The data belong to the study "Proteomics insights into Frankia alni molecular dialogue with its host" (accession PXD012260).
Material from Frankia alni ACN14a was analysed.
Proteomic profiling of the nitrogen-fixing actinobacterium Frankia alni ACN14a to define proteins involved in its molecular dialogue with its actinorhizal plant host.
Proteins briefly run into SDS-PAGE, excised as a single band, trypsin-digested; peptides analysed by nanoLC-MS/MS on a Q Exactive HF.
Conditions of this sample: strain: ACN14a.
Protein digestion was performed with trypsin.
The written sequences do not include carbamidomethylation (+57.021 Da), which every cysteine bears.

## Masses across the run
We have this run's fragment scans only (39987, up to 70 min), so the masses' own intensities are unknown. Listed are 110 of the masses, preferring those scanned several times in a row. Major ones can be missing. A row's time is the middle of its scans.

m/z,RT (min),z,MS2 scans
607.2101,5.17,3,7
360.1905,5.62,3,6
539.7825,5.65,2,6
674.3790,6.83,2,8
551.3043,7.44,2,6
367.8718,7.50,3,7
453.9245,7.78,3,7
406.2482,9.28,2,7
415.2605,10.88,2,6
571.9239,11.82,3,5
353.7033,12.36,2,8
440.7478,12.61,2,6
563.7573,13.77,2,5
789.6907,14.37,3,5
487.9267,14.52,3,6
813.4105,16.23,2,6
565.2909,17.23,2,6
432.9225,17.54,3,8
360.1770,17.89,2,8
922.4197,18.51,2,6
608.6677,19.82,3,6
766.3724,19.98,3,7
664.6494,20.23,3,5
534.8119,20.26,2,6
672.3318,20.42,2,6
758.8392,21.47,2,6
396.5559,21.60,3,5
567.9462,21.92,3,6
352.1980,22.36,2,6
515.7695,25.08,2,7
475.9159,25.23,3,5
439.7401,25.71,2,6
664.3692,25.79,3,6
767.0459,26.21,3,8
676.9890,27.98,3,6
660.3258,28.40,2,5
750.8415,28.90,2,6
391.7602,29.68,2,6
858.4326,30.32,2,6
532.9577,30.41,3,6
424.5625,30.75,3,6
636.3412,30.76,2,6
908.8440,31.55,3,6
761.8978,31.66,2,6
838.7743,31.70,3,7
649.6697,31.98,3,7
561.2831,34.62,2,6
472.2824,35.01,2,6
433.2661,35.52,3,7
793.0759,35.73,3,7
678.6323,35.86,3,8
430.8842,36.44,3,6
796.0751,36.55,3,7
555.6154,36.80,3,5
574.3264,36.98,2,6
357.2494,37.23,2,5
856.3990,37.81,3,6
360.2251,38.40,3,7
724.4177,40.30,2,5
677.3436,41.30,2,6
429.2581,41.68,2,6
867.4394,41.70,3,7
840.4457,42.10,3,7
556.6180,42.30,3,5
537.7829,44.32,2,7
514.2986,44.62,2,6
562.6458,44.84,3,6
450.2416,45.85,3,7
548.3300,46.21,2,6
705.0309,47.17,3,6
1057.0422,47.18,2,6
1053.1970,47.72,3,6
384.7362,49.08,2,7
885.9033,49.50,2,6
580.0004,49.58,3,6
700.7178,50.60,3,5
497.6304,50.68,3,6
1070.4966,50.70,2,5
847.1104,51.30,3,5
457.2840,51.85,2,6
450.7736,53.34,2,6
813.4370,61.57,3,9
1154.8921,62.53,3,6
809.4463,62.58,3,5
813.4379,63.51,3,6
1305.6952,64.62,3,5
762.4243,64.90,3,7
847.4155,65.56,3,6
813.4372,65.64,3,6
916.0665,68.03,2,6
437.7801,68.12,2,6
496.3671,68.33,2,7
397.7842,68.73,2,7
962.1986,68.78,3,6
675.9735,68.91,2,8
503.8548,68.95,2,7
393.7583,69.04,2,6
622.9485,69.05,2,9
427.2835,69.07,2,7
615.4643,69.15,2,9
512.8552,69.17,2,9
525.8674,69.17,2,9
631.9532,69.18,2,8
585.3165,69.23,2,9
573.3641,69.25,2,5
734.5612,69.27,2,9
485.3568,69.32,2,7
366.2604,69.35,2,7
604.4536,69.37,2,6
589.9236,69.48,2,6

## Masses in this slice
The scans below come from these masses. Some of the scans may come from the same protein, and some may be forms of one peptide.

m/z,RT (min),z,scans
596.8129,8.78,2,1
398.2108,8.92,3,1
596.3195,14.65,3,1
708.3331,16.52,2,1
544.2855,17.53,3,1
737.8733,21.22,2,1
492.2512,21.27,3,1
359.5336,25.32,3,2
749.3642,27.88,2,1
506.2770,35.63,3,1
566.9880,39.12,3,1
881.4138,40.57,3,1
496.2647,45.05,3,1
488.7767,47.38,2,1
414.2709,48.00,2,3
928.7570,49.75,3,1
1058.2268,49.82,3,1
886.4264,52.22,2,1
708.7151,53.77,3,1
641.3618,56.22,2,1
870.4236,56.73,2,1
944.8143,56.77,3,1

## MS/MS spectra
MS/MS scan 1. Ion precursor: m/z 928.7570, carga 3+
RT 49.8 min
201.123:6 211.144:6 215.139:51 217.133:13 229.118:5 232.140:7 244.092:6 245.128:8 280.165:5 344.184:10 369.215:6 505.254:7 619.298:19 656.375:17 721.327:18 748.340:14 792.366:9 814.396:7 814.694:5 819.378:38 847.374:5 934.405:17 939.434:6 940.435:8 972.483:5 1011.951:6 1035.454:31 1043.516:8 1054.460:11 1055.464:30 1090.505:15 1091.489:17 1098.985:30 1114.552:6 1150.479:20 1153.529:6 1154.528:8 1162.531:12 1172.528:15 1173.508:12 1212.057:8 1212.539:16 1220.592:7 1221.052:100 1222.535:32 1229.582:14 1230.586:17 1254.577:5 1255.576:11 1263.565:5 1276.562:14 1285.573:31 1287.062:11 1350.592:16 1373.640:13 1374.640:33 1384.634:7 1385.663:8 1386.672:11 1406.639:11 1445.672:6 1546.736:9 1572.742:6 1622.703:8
Peak identities:
  505.254 y4
  619.298 y5
  748.340 y6
  819.378 y7
  934.405 y8
  1035.454 y9
  1150.479 y10
  1263.565 y11
  1350.592 y12
  1011.951 y17++
  1055.464 y18++
  1098.985 y19++
  1172.528 y20++
  1221.052 y21++
  1285.573 y22++
  215.139 b2
  344.184 b3
  1212.539 y21-NH3++
  1276.562 y22-H2O++
  201.123 internal-SL
  217.133 internal-PF-CO
  244.092 internal-EN
  245.128 internal-PF
Best hit: TIEPFSSTNRWDSLDTDAENGCIR [0.99]
Likely also present: DIDQETVDFAPNYDGR [z=2] - b2 229.118, y2 232.140, y6 721.327, y7 792.366, y8 939.434, y9 1054.460, y10 1153.529, y11 1254.577

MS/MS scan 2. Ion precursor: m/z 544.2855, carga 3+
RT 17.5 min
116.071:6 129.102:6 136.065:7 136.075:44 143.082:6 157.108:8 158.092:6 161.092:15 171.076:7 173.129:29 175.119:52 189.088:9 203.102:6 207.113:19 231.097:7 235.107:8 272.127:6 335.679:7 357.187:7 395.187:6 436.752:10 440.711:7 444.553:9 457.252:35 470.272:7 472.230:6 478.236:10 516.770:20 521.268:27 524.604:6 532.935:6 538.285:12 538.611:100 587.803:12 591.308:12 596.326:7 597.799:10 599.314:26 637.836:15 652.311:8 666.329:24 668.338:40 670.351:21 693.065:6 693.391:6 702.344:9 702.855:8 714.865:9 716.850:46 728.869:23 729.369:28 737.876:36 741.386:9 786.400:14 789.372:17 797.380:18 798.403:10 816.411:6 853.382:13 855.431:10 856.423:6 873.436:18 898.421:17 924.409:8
Peak identities:
  175.119 y1
  457.252 y4
  516.770 y10++
  637.836 y12++
  737.876 y14++
  357.187 b3
  470.272 b4
  599.314 b5
  670.351 b6
  335.679 b6++
  741.386 b7
  798.403 b8
  855.431 b9
  587.803 b11++
  728.869 b14++
  157.108 y1-H2O
  158.092 y1-NH3
  596.326 y5-NH3
  816.411 y7-NH3
  873.436 y8-NH3
  538.285 parent-H2O+++
  538.611 parent-NH3+++
  143.082 internal-AA
  136.075 imm(Y)
  729.369 b14++ isotope
Best hit: RAELEAAGGYRPANR [0.99]
Likely also present: TSTEFGSTTR [z=2] - b2 189.088, y5 521.268, y6 668.338, y7 797.380, y8 898.421

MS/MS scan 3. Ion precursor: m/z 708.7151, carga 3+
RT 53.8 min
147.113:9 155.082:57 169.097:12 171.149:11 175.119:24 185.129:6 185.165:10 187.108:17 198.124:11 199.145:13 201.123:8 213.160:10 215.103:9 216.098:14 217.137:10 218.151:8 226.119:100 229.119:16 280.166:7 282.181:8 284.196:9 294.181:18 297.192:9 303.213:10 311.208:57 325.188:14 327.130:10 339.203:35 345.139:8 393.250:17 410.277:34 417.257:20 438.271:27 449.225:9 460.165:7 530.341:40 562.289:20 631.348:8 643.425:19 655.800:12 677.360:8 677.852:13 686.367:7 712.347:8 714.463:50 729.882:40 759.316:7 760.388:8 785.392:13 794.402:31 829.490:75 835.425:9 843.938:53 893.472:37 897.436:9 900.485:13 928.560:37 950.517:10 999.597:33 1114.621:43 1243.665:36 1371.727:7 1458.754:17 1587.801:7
Peak identities:
  175.119 y1
  303.213 y2
  417.257 y3
  530.341 y4
  643.425 y5
  714.463 y6
  829.490 y7
  928.560 y8
  999.597 y9
  1114.621 y10
  1243.665 y11
  1371.727 y12
  686.367 y12++
  1458.754 y13
  729.882 y13++
  1587.801 y14
  794.402 y14++
  843.938 y15++
  893.472 y16++
  155.082 b2
  226.119 b3
  339.203 b4
  438.271 b5
  677.360 y12-H2O++
  677.852 y12-NH3++
  785.392 y14-H2O++
  835.425 y15-NH3++
  198.124 a3
  311.208 a4
  410.277 a5
  169.097 internal-PA
  171.149 internal-VV-CO
  185.129 internal-AL
  185.165 internal-LV-CO
  187.108 internal-VD-CO
  199.145 internal-VV
  201.123 internal-VE-CO
  213.160 internal-LV
  215.103 internal-VD
  216.098 internal-SQ
  229.119 internal-VE
  282.181 internal-PAL
  284.196 internal-ALV
  327.130 internal-ESQ-H2O
  345.139 internal-ESQ
  460.165 internal-SQED
Best hit: GPALVVESQEDAVDAILNKR [0.99]

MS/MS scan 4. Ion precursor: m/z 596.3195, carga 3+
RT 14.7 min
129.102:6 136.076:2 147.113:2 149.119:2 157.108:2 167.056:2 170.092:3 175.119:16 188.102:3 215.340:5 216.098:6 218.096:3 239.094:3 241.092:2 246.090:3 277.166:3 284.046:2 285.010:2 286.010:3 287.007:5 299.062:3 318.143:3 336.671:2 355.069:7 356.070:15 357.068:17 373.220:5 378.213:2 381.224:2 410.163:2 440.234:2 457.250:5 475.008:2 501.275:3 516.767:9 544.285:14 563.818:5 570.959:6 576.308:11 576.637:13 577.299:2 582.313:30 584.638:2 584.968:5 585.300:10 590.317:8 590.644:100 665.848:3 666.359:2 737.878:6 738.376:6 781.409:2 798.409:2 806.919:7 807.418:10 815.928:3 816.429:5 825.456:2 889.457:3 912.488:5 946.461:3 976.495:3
Relative to scan 2, this peptide measures about 156.10 Da heavier. Shared peaks include scan 2's y1, y4, y10++ and y14++. Shifted by that mass, divided by the ion's charge: scan 2's b11++ to 665.848 (b12++ here), b14++ to 806.919 (b15++ here).
Peak identities:
  175.119 y1
  457.250 y4
  516.767 y10++
  737.878 y14++
  815.928 y15++
  544.285 y15+++
  157.108 b2++
  378.213 b6++
  665.848 b12++
  806.919 b15++
  807.418 y15-NH3++
  738.376 b6-NH3
  798.409 b15-NH3++
  590.317 parent-H2O+++
  590.644 parent-NH3+++
  136.076 imm(Y)
  816.429 y15++ isotope
Best hit: RRAELEAAGGYRPANR [0.90]

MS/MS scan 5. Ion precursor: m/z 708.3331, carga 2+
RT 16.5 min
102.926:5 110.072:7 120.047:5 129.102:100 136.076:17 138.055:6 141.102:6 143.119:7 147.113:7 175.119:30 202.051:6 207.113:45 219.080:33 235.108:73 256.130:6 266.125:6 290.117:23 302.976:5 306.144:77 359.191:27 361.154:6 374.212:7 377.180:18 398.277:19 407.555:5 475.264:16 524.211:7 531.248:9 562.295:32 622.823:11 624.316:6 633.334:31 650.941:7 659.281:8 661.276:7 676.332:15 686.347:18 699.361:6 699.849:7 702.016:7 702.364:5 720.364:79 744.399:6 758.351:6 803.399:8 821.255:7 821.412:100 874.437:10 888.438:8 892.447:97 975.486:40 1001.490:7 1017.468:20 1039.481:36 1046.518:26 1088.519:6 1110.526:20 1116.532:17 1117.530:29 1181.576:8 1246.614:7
Peak identities:
  175.119 y1
  374.212 y4
  475.264 y5
  562.295 y6
  633.334 y7
  720.364 y8
  821.412 y9
  892.447 y10
  1039.481 y11
  1110.526 y12
  1181.576 y13
  235.108 b2
  306.144 b3
  377.180 b4
  524.211 b5
  702.364 y8-H2O
  803.399 y9-H2O
  874.437 y10-H2O
  975.486 y11-CH4SO
  1046.518 y12-CH4SO
  207.113 a2
  676.332 parent-CH4SO++
  219.080 internal-AM[Oxidation]
  290.117 internal-AAM[Oxidation]
  361.154 internal-AAM[Oxidation]A
  136.076 imm(Y)
Best hit: AYAAM[Oxidation]ATSASTGAAR [0.99]
Likely also present: GLKVETYHQPDK [z=2] - y1 147.113, y3 359.191, b4 398.277, y8 1017.468, y9 1116.532

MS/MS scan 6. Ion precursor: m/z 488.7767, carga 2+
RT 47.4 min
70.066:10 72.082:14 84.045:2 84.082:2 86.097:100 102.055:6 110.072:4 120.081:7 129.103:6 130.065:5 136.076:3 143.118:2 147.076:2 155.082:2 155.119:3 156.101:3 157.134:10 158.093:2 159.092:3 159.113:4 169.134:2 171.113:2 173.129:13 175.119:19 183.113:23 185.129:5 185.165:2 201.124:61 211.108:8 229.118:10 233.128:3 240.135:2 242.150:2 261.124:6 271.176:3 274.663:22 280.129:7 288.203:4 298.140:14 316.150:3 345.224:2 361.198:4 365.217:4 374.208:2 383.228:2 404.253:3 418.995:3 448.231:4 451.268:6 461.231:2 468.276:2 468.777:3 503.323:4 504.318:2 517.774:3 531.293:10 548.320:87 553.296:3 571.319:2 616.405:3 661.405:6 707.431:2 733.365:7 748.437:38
Peak identities:
  175.119 y1
  288.203 y2
  451.268 y3
  548.320 y4
  274.663 y4++
  661.405 y5
  748.437 y6
  229.118 b2
  316.150 b3
  158.093 y1-NH3
  271.176 y2-NH3
  531.293 y4-NH3
  211.108 b2-H2O
  298.140 b3-H2O
  102.055 a1
  201.124 a2
  233.128 internal-PY-CO
  261.124 internal-PY
  374.208 internal-LPY
  70.066 imm(P)
  72.082 imm(V)
  84.045 imm(E-H2O)
  86.097 imm(L/I)
  136.076 imm(Y)
Best hit: EVSLPYLR [0.99]
Likely also present: RYAGIGDIIVGTVK [z=3] - y4 404.253, b4 448.231, y5 503.323, y6 616.405, b7 733.365

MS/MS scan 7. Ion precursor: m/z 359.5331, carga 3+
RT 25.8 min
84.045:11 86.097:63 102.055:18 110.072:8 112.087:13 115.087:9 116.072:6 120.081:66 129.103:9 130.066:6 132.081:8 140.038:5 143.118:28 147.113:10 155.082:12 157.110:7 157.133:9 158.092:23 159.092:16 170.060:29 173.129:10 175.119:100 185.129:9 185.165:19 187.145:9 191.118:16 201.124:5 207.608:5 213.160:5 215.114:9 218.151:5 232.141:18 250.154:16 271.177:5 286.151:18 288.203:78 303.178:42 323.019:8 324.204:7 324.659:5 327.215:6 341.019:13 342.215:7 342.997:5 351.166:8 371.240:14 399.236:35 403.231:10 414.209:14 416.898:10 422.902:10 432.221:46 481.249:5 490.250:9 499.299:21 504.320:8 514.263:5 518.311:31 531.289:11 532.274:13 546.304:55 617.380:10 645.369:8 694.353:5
Peak identities:
  175.119 y1
  232.141 y2
  303.178 y3
  432.221 y4
  531.289 y5
  286.151 b2
  399.236 b3
  546.304 b4
  645.369 b5
  157.110 y1-H2O
  158.092 y1-NH3
  215.114 y2-NH3
  414.209 y4-H2O
  207.608 y4-H2O++
  514.263 y5-NH3
  191.118 b3-H2O++
  371.240 a3
  518.311 a4
  617.380 a5
  84.045 imm(E-H2O)
  86.097 imm(L/I)
  102.055 imm(E)
  112.087 imm(R-NH3)
  120.081 imm(F)
Best hit: RELFVEAGR [0.99]

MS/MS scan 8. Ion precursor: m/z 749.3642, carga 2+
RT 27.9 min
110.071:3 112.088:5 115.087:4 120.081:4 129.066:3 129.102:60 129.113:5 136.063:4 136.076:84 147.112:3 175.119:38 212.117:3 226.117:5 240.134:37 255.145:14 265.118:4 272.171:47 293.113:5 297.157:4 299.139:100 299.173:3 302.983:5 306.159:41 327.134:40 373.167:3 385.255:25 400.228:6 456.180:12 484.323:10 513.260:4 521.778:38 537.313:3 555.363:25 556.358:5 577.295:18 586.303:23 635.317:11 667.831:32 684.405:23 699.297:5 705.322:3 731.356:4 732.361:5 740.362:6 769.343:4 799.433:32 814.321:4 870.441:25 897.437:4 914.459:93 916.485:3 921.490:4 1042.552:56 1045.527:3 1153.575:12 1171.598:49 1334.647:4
Peak identities:
  175.119 y1
  272.171 y2
  385.255 y3
  484.323 y4
  555.363 y5
  684.405 y6
  799.433 y7
  914.459 y8
  1042.552 y9
  521.778 y9++
  1171.598 y10
  586.303 y10++
  1334.647 y11
  667.831 y11++
  327.134 b2
  456.180 b3
  699.297 b5
  814.321 b6
  255.145 y2-NH3
  897.437 y8-NH3
  513.260 y9-NH3++
  1153.575 y10-H2O
  577.295 y10-H2O++
  299.139 a2
  740.362 parent-H2O++
  265.118 internal-YE-CO
  293.113 internal-YE
  112.088 imm(R-NH3)
  129.113 imm(R)
  136.076 imm(Y)
Best hit: YYEKDDEAVLPR [0.99]

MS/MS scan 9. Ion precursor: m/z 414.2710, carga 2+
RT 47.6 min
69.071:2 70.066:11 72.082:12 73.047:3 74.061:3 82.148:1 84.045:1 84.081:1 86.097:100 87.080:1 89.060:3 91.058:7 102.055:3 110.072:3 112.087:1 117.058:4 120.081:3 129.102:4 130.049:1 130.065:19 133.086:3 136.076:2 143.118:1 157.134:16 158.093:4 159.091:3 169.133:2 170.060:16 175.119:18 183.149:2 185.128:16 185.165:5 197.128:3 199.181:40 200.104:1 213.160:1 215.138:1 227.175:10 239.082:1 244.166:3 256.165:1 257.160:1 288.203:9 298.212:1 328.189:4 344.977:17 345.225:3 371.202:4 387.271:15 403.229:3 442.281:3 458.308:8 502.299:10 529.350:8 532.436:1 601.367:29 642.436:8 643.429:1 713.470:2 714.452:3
Peak identities:
  175.119 y1
  387.271 y3
  502.299 y4
  601.367 y5
  714.452 y6
  227.175 b2
  158.093 y1-NH3
  257.160 y2-NH3
  199.181 a2
  185.165 internal-IV-CO
  213.160 internal-IV
  328.189 internal-IVD
  72.082 imm(V)
  86.097 imm(L/I)
  112.087 imm(R-NH3)
Best hit: LIVDLVR [0.95]
Likely also present: IALALGIR [z=2] - b2 185.128, y2 288.203, b3 298.212, y3 345.225, y4 458.308, y5 529.350, y7 713.470

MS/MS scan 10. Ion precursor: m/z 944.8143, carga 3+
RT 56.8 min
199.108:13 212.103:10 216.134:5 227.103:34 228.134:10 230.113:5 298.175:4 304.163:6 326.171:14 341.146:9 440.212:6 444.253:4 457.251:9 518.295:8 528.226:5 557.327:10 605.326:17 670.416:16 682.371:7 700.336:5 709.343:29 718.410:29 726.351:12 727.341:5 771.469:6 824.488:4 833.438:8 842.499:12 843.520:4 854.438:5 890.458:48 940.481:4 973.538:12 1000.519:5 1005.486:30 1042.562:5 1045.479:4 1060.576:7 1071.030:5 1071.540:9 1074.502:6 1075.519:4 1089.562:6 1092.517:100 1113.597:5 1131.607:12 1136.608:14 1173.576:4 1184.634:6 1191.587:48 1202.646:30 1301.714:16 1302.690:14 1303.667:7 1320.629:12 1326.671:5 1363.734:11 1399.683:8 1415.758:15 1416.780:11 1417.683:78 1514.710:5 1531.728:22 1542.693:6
Peak identities:
  304.163 y2
  518.295 y4
  605.326 y5
  718.410 y6
  833.438 y7
  890.458 y8
  1005.486 y9
  1092.517 y10
  1191.587 y11
  1320.629 y12
  1417.683 y13
  709.343 y13++
  1531.728 y14
  216.134 b2
  557.327 b5
  670.416 b6
  771.469 b7
  842.499 b8
  973.538 b9
  1060.576 b10
  1131.607 b11
  1202.646 b12
  1301.714 b13
  1415.758 b14
  1074.502 y10-H2O
  1173.576 y11-H2O
  1399.683 y13-H2O
  700.336 y13-H2O++
  1514.710 y14-NH3
  199.108 b2-NH3
  824.488 b8-H2O
  1042.562 b10-H2O
  1113.597 b11-H2O
  1184.634 b12-H2O
  212.103 internal-NP
  227.103 internal-PE
  230.113 internal-SAA
  326.171 internal-PEV
  341.146 internal-NPE
  440.212 internal-VNPE
  528.226 internal-PEVSD
Best hit: SKLDLITAMSAAVNPEVSDGDLSTIER [0.99]

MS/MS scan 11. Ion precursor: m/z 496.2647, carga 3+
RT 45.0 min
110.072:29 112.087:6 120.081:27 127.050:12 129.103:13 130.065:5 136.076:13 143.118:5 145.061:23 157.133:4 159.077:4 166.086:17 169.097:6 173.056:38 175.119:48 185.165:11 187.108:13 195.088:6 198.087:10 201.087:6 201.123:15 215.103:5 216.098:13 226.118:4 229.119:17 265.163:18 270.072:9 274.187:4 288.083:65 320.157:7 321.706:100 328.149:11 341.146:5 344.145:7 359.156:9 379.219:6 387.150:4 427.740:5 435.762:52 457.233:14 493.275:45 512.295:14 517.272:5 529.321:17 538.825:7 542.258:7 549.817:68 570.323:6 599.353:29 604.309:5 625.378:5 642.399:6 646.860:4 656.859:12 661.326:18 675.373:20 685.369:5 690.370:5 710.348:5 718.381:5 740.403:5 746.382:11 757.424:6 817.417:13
Peak identities:
  175.119 y1
  529.321 y4
  265.163 y4++
  642.399 y5
  321.706 y5++
  757.424 y6
  379.219 y6++
  435.762 y7++
  493.275 y8++
  549.817 y9++
  599.353 y10++
  656.859 y11++
  685.369 y12++
  173.056 b2
  288.083 b3
  387.150 b4
  512.295 y4-NH3
  625.378 y5-NH3
  740.403 y6-NH3
  270.072 b3-H2O
  145.061 a2
  359.156 a4
  187.108 internal-DV-CO
  201.123 internal-ID-CO
  215.103 internal-DV
  229.119 internal-ID
  344.145 internal-DID
  457.233 internal-IDID
  112.087 imm(R-NH3)
Best hit: DGDVIDIDIPTRR as its M+2 isotope [0.99]

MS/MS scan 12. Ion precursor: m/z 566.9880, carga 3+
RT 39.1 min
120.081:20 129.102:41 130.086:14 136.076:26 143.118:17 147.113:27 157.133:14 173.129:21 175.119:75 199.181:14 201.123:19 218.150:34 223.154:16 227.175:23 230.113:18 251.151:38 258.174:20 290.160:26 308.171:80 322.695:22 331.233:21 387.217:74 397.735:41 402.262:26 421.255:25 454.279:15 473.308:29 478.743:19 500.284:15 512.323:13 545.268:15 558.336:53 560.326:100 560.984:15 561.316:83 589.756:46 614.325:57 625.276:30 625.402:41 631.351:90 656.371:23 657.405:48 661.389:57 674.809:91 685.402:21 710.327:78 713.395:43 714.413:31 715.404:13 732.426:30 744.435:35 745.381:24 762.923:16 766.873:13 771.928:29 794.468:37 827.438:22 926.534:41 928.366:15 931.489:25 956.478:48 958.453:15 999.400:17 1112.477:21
Peak identities:
  175.119 y1
  258.174 y4++
  322.695 y5++
  387.217 y6++
  771.928 y13++
  512.323 b4
  625.402 b5
  926.534 b8
  762.923 b13++
  958.453 y8-NH3
  560.984 parent-H2O+++
  561.316 parent-NH3+++
Best hit: RLELLVSDEELARR [0.99]

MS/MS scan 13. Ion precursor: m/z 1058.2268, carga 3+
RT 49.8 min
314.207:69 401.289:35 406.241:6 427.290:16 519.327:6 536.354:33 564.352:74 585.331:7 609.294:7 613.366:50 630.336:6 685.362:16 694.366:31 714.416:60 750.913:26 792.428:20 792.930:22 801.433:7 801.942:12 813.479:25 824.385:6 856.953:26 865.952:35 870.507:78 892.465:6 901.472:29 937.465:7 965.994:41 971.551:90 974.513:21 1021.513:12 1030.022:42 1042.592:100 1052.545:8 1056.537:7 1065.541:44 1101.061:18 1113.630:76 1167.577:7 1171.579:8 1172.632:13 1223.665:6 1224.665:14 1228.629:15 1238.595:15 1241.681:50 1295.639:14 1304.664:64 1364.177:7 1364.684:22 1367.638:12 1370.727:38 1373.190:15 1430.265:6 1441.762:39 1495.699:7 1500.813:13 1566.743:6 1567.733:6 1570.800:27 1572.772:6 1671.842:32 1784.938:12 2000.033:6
Peak identities:
  401.289 y3
  613.366 y5
  714.416 y6
  813.479 y7
  870.507 y8
  971.551 y9
  1042.592 y10
  1113.630 y11
  1241.681 y12
  1370.727 y13
  1441.762 y14
  1570.800 y15
  1671.842 y16
  1784.938 y17
  2000.033 y19
  1304.664 y25++
  1373.190 y26++
  314.207 b3
  427.290 b4
  564.352 b5
  1172.632 b11
  630.336 b12++
  694.366 b13++
  1500.813 b14
  750.913 b14++
  801.433 b15++
  865.952 b16++
  901.472 b17++
  965.994 b18++
  1030.022 b19++
  1065.541 b20++
  1101.061 b21++
  1223.665 y12-H2O
  1224.665 y12-NH3
  1295.639 y25-H2O++
  1364.177 y26-H2O++
  1364.684 y26-NH3++
  685.362 b13-H2O++
  792.428 b15-H2O++
  792.930 b15-NH3++
  856.953 b16-H2O++
  892.465 b17-H2O++
  1021.513 b19-NH3++
  1056.537 b20-H2O++
  1171.579 b23-NH3++
  536.354 a5
  609.294 internal-PATTTH
  801.942 b15++ isotope
Best hit: SLIIHPATTTHSQLTEAEQAATGVTPDLIR as its M+1 isotope [0.99]

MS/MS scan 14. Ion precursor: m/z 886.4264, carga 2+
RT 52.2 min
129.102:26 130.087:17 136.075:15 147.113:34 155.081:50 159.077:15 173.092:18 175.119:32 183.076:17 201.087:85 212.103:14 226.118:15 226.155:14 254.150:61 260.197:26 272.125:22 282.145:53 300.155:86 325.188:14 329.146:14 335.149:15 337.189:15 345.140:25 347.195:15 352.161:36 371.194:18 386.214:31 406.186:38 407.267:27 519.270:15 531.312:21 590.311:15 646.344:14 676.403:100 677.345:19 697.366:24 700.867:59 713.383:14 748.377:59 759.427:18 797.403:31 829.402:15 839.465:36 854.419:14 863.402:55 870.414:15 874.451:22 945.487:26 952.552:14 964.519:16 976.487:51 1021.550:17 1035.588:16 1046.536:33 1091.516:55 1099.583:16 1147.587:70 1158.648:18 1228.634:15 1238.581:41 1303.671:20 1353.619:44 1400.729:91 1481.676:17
Peak identities:
  147.113 y1
  260.197 y2
  407.267 y3
  676.403 y6
  839.465 y7
  952.552 y8
  1099.583 y9
  1228.634 y10
  829.402 y14++
  212.103 b3
  129.102 y1-H2O
  130.087 y1-NH3
  1035.588 y9-CH4SO
  797.403 y14-CH4SO++
  352.161 b5-CH4SO
  854.419 parent-CH4SO++
  136.075 imm(Y)
Best hit: GGPGM[Oxidation]QEM[Oxidation]LYPTAFLK [0.99]
Likely also present: EAVAPGVTTADLDALAEK [z=2] - b2 201.087, b3 300.155, y3 347.195, b4 371.194, y5 531.312, y6 646.344, y7 759.427, y8 874.451, y9 945.487, y10 1046.536, y11 1147.587, y13 1303.671, y14 1400.729

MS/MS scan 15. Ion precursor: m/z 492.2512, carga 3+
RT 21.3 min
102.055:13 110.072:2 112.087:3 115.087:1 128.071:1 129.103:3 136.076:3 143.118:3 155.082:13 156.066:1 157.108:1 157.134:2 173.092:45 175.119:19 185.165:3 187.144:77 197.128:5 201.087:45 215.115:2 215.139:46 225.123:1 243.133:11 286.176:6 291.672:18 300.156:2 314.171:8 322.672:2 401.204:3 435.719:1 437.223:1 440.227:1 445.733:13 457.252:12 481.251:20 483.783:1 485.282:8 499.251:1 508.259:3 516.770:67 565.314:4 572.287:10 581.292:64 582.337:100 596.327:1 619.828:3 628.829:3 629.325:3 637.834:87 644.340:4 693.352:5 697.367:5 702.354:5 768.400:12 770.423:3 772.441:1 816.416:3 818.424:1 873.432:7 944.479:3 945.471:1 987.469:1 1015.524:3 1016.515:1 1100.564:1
Against scan 2, the neutral mass is about 156.10 Da lighter. Shared peaks include scan 2's y1, y4, y10++ and y12++. Shifted by that mass: scan 2's b3 to 201.087 (b2 here), b4 to 314.171 (b3 here).
Peak identities:
  175.119 y1
  457.252 y4
  445.733 y8++
  481.251 y9++
  516.770 y10++
  581.292 y11++
  637.834 y12++
  702.354 y13++
  201.087 b2
  314.171 b3
  157.108 y1-H2O
  440.227 y4-NH3
  596.327 y5-NH3
  816.416 y7-NH3
  873.432 y8-NH3
  437.223 y8-NH3++
  508.259 y10-NH3++
  572.287 y11-H2O++
  628.829 y12-H2O++
  629.325 y12-NH3++
  693.352 y13-H2O++
  173.092 a2
  286.176 a3
  225.123 internal-EL-H2O
  243.133 internal-EL
  102.055 imm(E)
  112.087 imm(R-NH3)
  136.076 imm(Y)
Best hit: AELEAAGGYRPANR [0.99]
Likely also present: TLADPPAAAR [z=2] - b2 215.139, b4 401.204, y5 485.282, y6 582.337, y7 697.367, y8 768.400

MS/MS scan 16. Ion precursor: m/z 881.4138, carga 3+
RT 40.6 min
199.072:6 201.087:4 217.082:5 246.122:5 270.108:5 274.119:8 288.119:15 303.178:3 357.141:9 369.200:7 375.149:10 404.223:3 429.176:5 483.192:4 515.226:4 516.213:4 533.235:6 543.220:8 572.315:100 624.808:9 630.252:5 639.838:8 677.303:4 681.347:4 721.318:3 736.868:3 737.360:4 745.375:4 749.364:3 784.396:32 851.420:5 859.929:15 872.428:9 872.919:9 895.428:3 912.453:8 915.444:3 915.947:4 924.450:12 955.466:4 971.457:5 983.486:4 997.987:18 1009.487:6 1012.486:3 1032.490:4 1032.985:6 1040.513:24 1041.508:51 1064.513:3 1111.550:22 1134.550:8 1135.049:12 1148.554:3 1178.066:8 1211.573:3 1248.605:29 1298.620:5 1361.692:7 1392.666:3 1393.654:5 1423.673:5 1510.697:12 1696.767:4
Peak identities:
  303.178 y3
  404.223 y4
  572.315 y6
  784.396 y8
  912.453 y9
  983.486 y10
  1040.513 y11
  1111.550 y12
  1248.605 y13
  624.808 y13++
  1361.692 y14
  681.347 y14++
  745.375 y15++
  859.929 y17++
  924.450 y18++
  997.987 y19++
  1041.508 y20++
  1134.550 y21++
  1178.066 y22++
  288.119 b3
  375.149 b4
  895.428 y9-NH3
  736.868 y15-NH3++
  851.420 y17-NH3++
  915.444 y18-H2O++
  915.947 y18-NH3++
  1032.490 y20-H2O++
  1032.985 y20-NH3++
  270.108 b3-H2O
  357.141 b4-H2O
  543.220 b5-H2O
  630.252 b6-H2O
  199.072 internal-ES-H2O
  201.087 internal-AE
  217.082 internal-ES
  246.122 internal-SW-CO
  274.119 internal-SW
  1135.049 y21++ isotope
Best hit: SAESWSFETQQIHAGAQPDPATGAR [0.98]

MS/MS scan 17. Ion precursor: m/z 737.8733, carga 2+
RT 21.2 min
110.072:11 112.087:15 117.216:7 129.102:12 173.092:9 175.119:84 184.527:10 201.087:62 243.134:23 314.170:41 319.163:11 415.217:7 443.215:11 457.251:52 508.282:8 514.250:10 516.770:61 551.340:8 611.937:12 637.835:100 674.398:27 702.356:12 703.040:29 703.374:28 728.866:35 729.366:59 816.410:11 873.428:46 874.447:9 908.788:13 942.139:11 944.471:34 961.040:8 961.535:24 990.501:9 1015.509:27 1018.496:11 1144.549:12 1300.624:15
The same neutral mass as scan 15, at another charge and at about the same time. Recurring here: scan 15's b2, b3, y1, y4, y10++, y12++ and y13++.
Peak identities:
  175.119 y1
  457.251 y4
  516.770 y10++
  637.835 y12++
  702.356 y13++
  201.087 b2
  314.170 b3
  443.215 b4
  514.250 b5
  1018.496 b10
  1300.624 b13
  816.410 y7-NH3
  873.428 y8-NH3
  944.471 y9-NH3
  1015.509 y10-NH3
  1144.549 y11-NH3
  173.092 a2
  415.217 a4
  990.501 a10
  728.866 parent-H2O++
  729.366 parent-NH3++
  243.134 internal-EL
  112.087 imm(R-NH3)
Best hit: AELEAAGGYRPANR [0.99]

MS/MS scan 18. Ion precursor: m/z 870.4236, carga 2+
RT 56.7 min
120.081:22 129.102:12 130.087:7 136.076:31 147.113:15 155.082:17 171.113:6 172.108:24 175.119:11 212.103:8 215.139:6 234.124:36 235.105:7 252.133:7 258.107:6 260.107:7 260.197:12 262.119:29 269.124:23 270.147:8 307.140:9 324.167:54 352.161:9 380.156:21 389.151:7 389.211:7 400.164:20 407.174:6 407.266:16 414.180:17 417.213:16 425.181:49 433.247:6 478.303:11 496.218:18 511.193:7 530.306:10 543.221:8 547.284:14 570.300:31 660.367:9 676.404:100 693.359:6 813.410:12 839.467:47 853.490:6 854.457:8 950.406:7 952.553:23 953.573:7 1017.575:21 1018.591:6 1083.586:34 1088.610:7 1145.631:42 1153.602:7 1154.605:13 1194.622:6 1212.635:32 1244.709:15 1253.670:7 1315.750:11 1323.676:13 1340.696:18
Against scan 14, the neutral mass is about 32.01 Da lighter. The peaks in common include scan 14's b3, y1, y2, y3, y6, y7 and y8. Moved by the same mass, divided by the ion's charge: that scan's y14++ to 813.410.
Peak identities:
  147.113 y1
  260.197 y2
  407.266 y3
  478.303 y4
  676.404 y6
  839.467 y7
  952.553 y8
  1083.586 y9
  1212.635 y10
  1340.696 y11
  813.410 y14++
  212.103 b3
  269.124 b4
  400.164 b5
  129.102 y1-H2O
  130.087 y1-NH3
  1194.622 y10-H2O
  1323.676 y11-NH3
  511.193 b6-NH3
  155.082 internal-GP
  252.133 internal-PTA-H2O
  258.107 internal-QE
  260.107 internal-MQ
  270.147 internal-PTA
  389.151 internal-MQE
  414.180 internal-PGMQ
  417.213 internal-PTAF
  433.247 internal-TAFL
  543.221 internal-PGMQE
  120.081 imm(F)
  136.076 imm(Y)
Best hit: GGPGMQEMLYPTAFLK [0.90]
Likely also present: NFYAVGAFPLLNQSAK [z=2] - b2 262.119, b3 425.181, b4 496.218, y5 547.284, y6 660.367, y9 1017.575, y10 1088.610, y11 1145.631, y12 1244.709

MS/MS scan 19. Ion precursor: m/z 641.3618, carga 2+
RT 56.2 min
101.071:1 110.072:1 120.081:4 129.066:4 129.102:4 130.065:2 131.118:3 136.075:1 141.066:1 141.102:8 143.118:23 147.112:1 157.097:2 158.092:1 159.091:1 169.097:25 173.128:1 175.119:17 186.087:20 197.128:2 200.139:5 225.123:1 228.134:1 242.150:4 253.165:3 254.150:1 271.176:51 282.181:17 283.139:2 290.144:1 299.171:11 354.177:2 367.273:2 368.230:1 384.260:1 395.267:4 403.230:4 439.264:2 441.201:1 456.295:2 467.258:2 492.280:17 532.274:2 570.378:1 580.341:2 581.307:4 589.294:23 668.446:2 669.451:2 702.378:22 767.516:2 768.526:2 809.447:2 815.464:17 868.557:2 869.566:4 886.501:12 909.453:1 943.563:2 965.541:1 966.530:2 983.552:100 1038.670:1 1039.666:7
Peak identities:
  175.119 y1
  290.144 y2
  403.230 y3
  532.274 y4
  589.294 y5
  702.378 y6
  815.464 y7
  886.501 y8
  983.552 y9
  492.280 y9++
  129.066 b2
  186.087 b3
  299.171 b4
  467.258 b6
  580.341 b7
  965.541 y9-H2O
  966.530 y9-NH3
  101.071 a2
  158.092 a3
  271.176 a4
  439.264 a6
  141.102 internal-PA-CO
  169.097 internal-PA
  228.134 internal-GGI
  282.181 internal-IPA
  395.267 internal-IPAI
Best hit: AGGIPAILGELDR [0.99]
Likely also present: LQGLTVVLPLAR [z=2] - b2 242.150, y4 456.295, y6 668.446, y7 767.516, y8 868.557, y10 1038.670

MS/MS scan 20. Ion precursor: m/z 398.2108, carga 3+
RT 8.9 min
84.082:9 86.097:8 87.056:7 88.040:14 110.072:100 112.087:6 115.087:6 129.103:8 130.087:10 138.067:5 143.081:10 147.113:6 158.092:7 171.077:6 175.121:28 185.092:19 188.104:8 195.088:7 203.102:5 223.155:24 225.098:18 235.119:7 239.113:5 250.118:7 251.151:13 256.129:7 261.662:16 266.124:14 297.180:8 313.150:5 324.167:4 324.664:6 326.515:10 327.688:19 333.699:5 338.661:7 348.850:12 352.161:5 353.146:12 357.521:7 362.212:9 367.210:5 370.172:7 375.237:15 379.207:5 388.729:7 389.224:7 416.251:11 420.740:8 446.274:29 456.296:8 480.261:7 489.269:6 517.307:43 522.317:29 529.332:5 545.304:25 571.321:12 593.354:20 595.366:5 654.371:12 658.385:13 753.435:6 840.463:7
Peak identities:
  175.121 y1
  375.237 y3
  446.274 y4
  517.307 y5
  654.371 y6
  327.688 y6++
  753.435 y7
  840.463 y8
  420.740 y8++
  489.269 y9++
  326.515 y9+++
  338.661 b6++
  158.092 y1-NH3
  480.261 y9-H2O++
  87.056 a1
  188.104 a2
  115.087 internal-AA-CO
  143.081 internal-AA
  225.098 internal-HS
  239.113 internal-TH
  324.167 internal-HSV
  86.097 imm(L/I)
  110.072 imm(H)
  112.087 imm(R-NH3)
Best hit: NTHSVHAASLR [0.99]
Likely also present: AGHIPTAK [z=2] - y1 147.113, b3 266.124, b4 379.207, y4 416.251, y5 529.332

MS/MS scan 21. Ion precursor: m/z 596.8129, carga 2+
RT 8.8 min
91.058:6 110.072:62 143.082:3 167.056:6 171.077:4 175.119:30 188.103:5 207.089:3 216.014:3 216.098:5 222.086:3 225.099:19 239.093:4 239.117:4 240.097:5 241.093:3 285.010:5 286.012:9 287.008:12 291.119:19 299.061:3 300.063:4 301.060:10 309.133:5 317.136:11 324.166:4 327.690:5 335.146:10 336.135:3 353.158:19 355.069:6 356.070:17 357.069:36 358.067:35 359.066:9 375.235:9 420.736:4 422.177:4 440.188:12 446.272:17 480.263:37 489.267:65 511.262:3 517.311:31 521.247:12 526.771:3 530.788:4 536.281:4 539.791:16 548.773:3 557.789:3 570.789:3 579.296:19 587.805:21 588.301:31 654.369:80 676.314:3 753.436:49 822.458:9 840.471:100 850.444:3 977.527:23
The same neutral mass as scan 20, at another charge and at about the same time. The peaks in common include scan 20's y4, y5, y6, y6++, y7, y8, y8++ and y9++.
Peak identities:
  175.119 y1
  375.235 y3
  446.272 y4
  517.311 y5
  654.369 y6
  327.690 y6++
  753.436 y7
  840.471 y8
  420.736 y8++
  977.527 y9
  489.267 y9++
  539.791 y10++
  216.098 b2
  353.158 b3
  440.188 b4
  676.314 b6
  822.458 y8-H2O
  480.263 y9-H2O++
  530.788 y10-H2O++
  335.146 b3-H2O
  422.177 b4-H2O
  521.247 b5-H2O
  188.103 a2
  587.805 parent-H2O++
  588.301 parent-NH3++
  143.082 internal-AA
  207.089 internal-HS-H2O
  225.099 internal-HS
  324.166 internal-HSV
  110.072 imm(H)
Best hit: NTHSVHAASLR [0.99]

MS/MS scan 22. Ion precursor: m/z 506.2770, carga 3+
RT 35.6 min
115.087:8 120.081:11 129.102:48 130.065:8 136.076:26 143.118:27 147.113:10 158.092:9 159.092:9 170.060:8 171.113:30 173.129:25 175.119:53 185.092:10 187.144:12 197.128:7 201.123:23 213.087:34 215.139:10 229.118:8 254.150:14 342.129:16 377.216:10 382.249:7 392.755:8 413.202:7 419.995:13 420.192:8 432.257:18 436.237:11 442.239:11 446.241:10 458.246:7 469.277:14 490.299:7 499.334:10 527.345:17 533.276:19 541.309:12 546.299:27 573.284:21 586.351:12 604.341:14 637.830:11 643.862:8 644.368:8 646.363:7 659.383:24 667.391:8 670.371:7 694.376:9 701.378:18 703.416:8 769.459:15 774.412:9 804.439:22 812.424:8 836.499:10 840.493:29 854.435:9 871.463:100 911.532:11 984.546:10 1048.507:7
Peak identities:
  175.119 y1
  432.257 y4
  546.299 y5
  659.383 y6
  774.412 y7
  871.463 y8
  436.237 y8++
  984.546 y9
  201.123 b2
  533.276 b5
  646.363 b6
  158.092 y1-NH3
  854.435 y8-NH3
  469.277 b5-CH4SO
  173.129 a2
  420.192 internal-SGM[Oxidation]K
  446.241 internal-GM[Oxidation]KI
Best hit: LSGM[Oxidation]KIPDLNSGLR [0.99]

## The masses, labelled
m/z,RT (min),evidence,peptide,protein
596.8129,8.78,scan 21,NTHSVHAASLR,ilvD
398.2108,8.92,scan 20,NTHSVHAASLR,ilvD
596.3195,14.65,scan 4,RRAELEAAGGYRPANR,ilvD
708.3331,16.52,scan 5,AYAAM[Oxidation]ATSASTGAAR,ilvD
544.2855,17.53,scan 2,RAELEAAGGYRPANR,ilvD
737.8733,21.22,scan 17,AELEAAGGYRPANR,ilvD
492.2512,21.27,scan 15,AELEAAGGYRPANR,ilvD
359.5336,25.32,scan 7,RELFVEAGR,ilvD
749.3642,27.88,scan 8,YYEKDDEAVLPR,ilvD
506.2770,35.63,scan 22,LSGM[Oxidation]KIPDLNSGLR,Glycosyl transferase (Q0RRB1)
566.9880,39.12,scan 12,RLELLVSDEELARR,ilvD
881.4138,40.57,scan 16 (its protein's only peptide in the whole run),SAESWSFETQQIHAGAQPDPATGAR,O-acetylhomoserine (Thiol)-lyase (O-acetylhomoserine sulfhydrylase) (OAH sulfhydrylase) (Homocysteine synthase) (Q0RHM2) (rests on one peptide)
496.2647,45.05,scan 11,DGDVIDIDIPTRR as its M+2 isotope,ilvD
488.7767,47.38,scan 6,EVSLPYLR,Glycosyl transferase (Q0RRB1)
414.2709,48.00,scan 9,LIVDLVR,Glycosyl transferase (Q0RRB1)
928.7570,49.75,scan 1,TIEPFSSTNRWDSLDTDAENGCIR,ilvD
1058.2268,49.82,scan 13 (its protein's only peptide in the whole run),SLIIHPATTTHSQLTEAEQAATGVTPDLIR as its M+1 isotope,O-acetylhomoserine (Thiol)-lyase (O-acetylhomoserine sulfhydrylase) (OAH sulfhydrylase) (Homocysteine synthase) (Q0RHM2) (rests on one peptide)
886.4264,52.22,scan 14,GGPGM[Oxidation]QEM[Oxidation]LYPTAFLK,ilvD
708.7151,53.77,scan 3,GPALVVESQEDAVDAILNKR,ilvD
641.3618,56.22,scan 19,AGGIPAILGELDR,ilvD
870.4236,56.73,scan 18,GGPGMQEMLYPTAFLK,ilvD
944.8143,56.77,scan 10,SKLDLITAMSAAVNPEVSDGDLSTIER,ilvD

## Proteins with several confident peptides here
- Scans 1, 2, 3, 4, 5, 7, 8, 10, 11, 12, 14, 15, 17, 18, 19, 20 and 21: 14 peptides of Dihydroxy-acid dehydratase (ilvD, Q0RAS3). These scans cover residues 148-174, 217-225, 234-245, 317-329, 336-346, 376-399, 439-458, 474-489, 532-572 and 582-596 of its 603 residues.
- Scans 6, 9 and 22: 3 peptides of Glycosyl transferase (FRAAL1248, Q0RRB1). These scans cover residues 180-193, 198-205 and 285-291 of its 327 residues.
- Scans 13 and 16: 2 peptides of O-acetylhomoserine (Thiol)-lyase (O-acetylhomoserine sulfhydrylase) (OAH sulfhydrylase) (Homocysteine synthase) (FRAAL4362, Q0RHM2). These scans cover residues 2-26 and 377-406 of its 430 residues.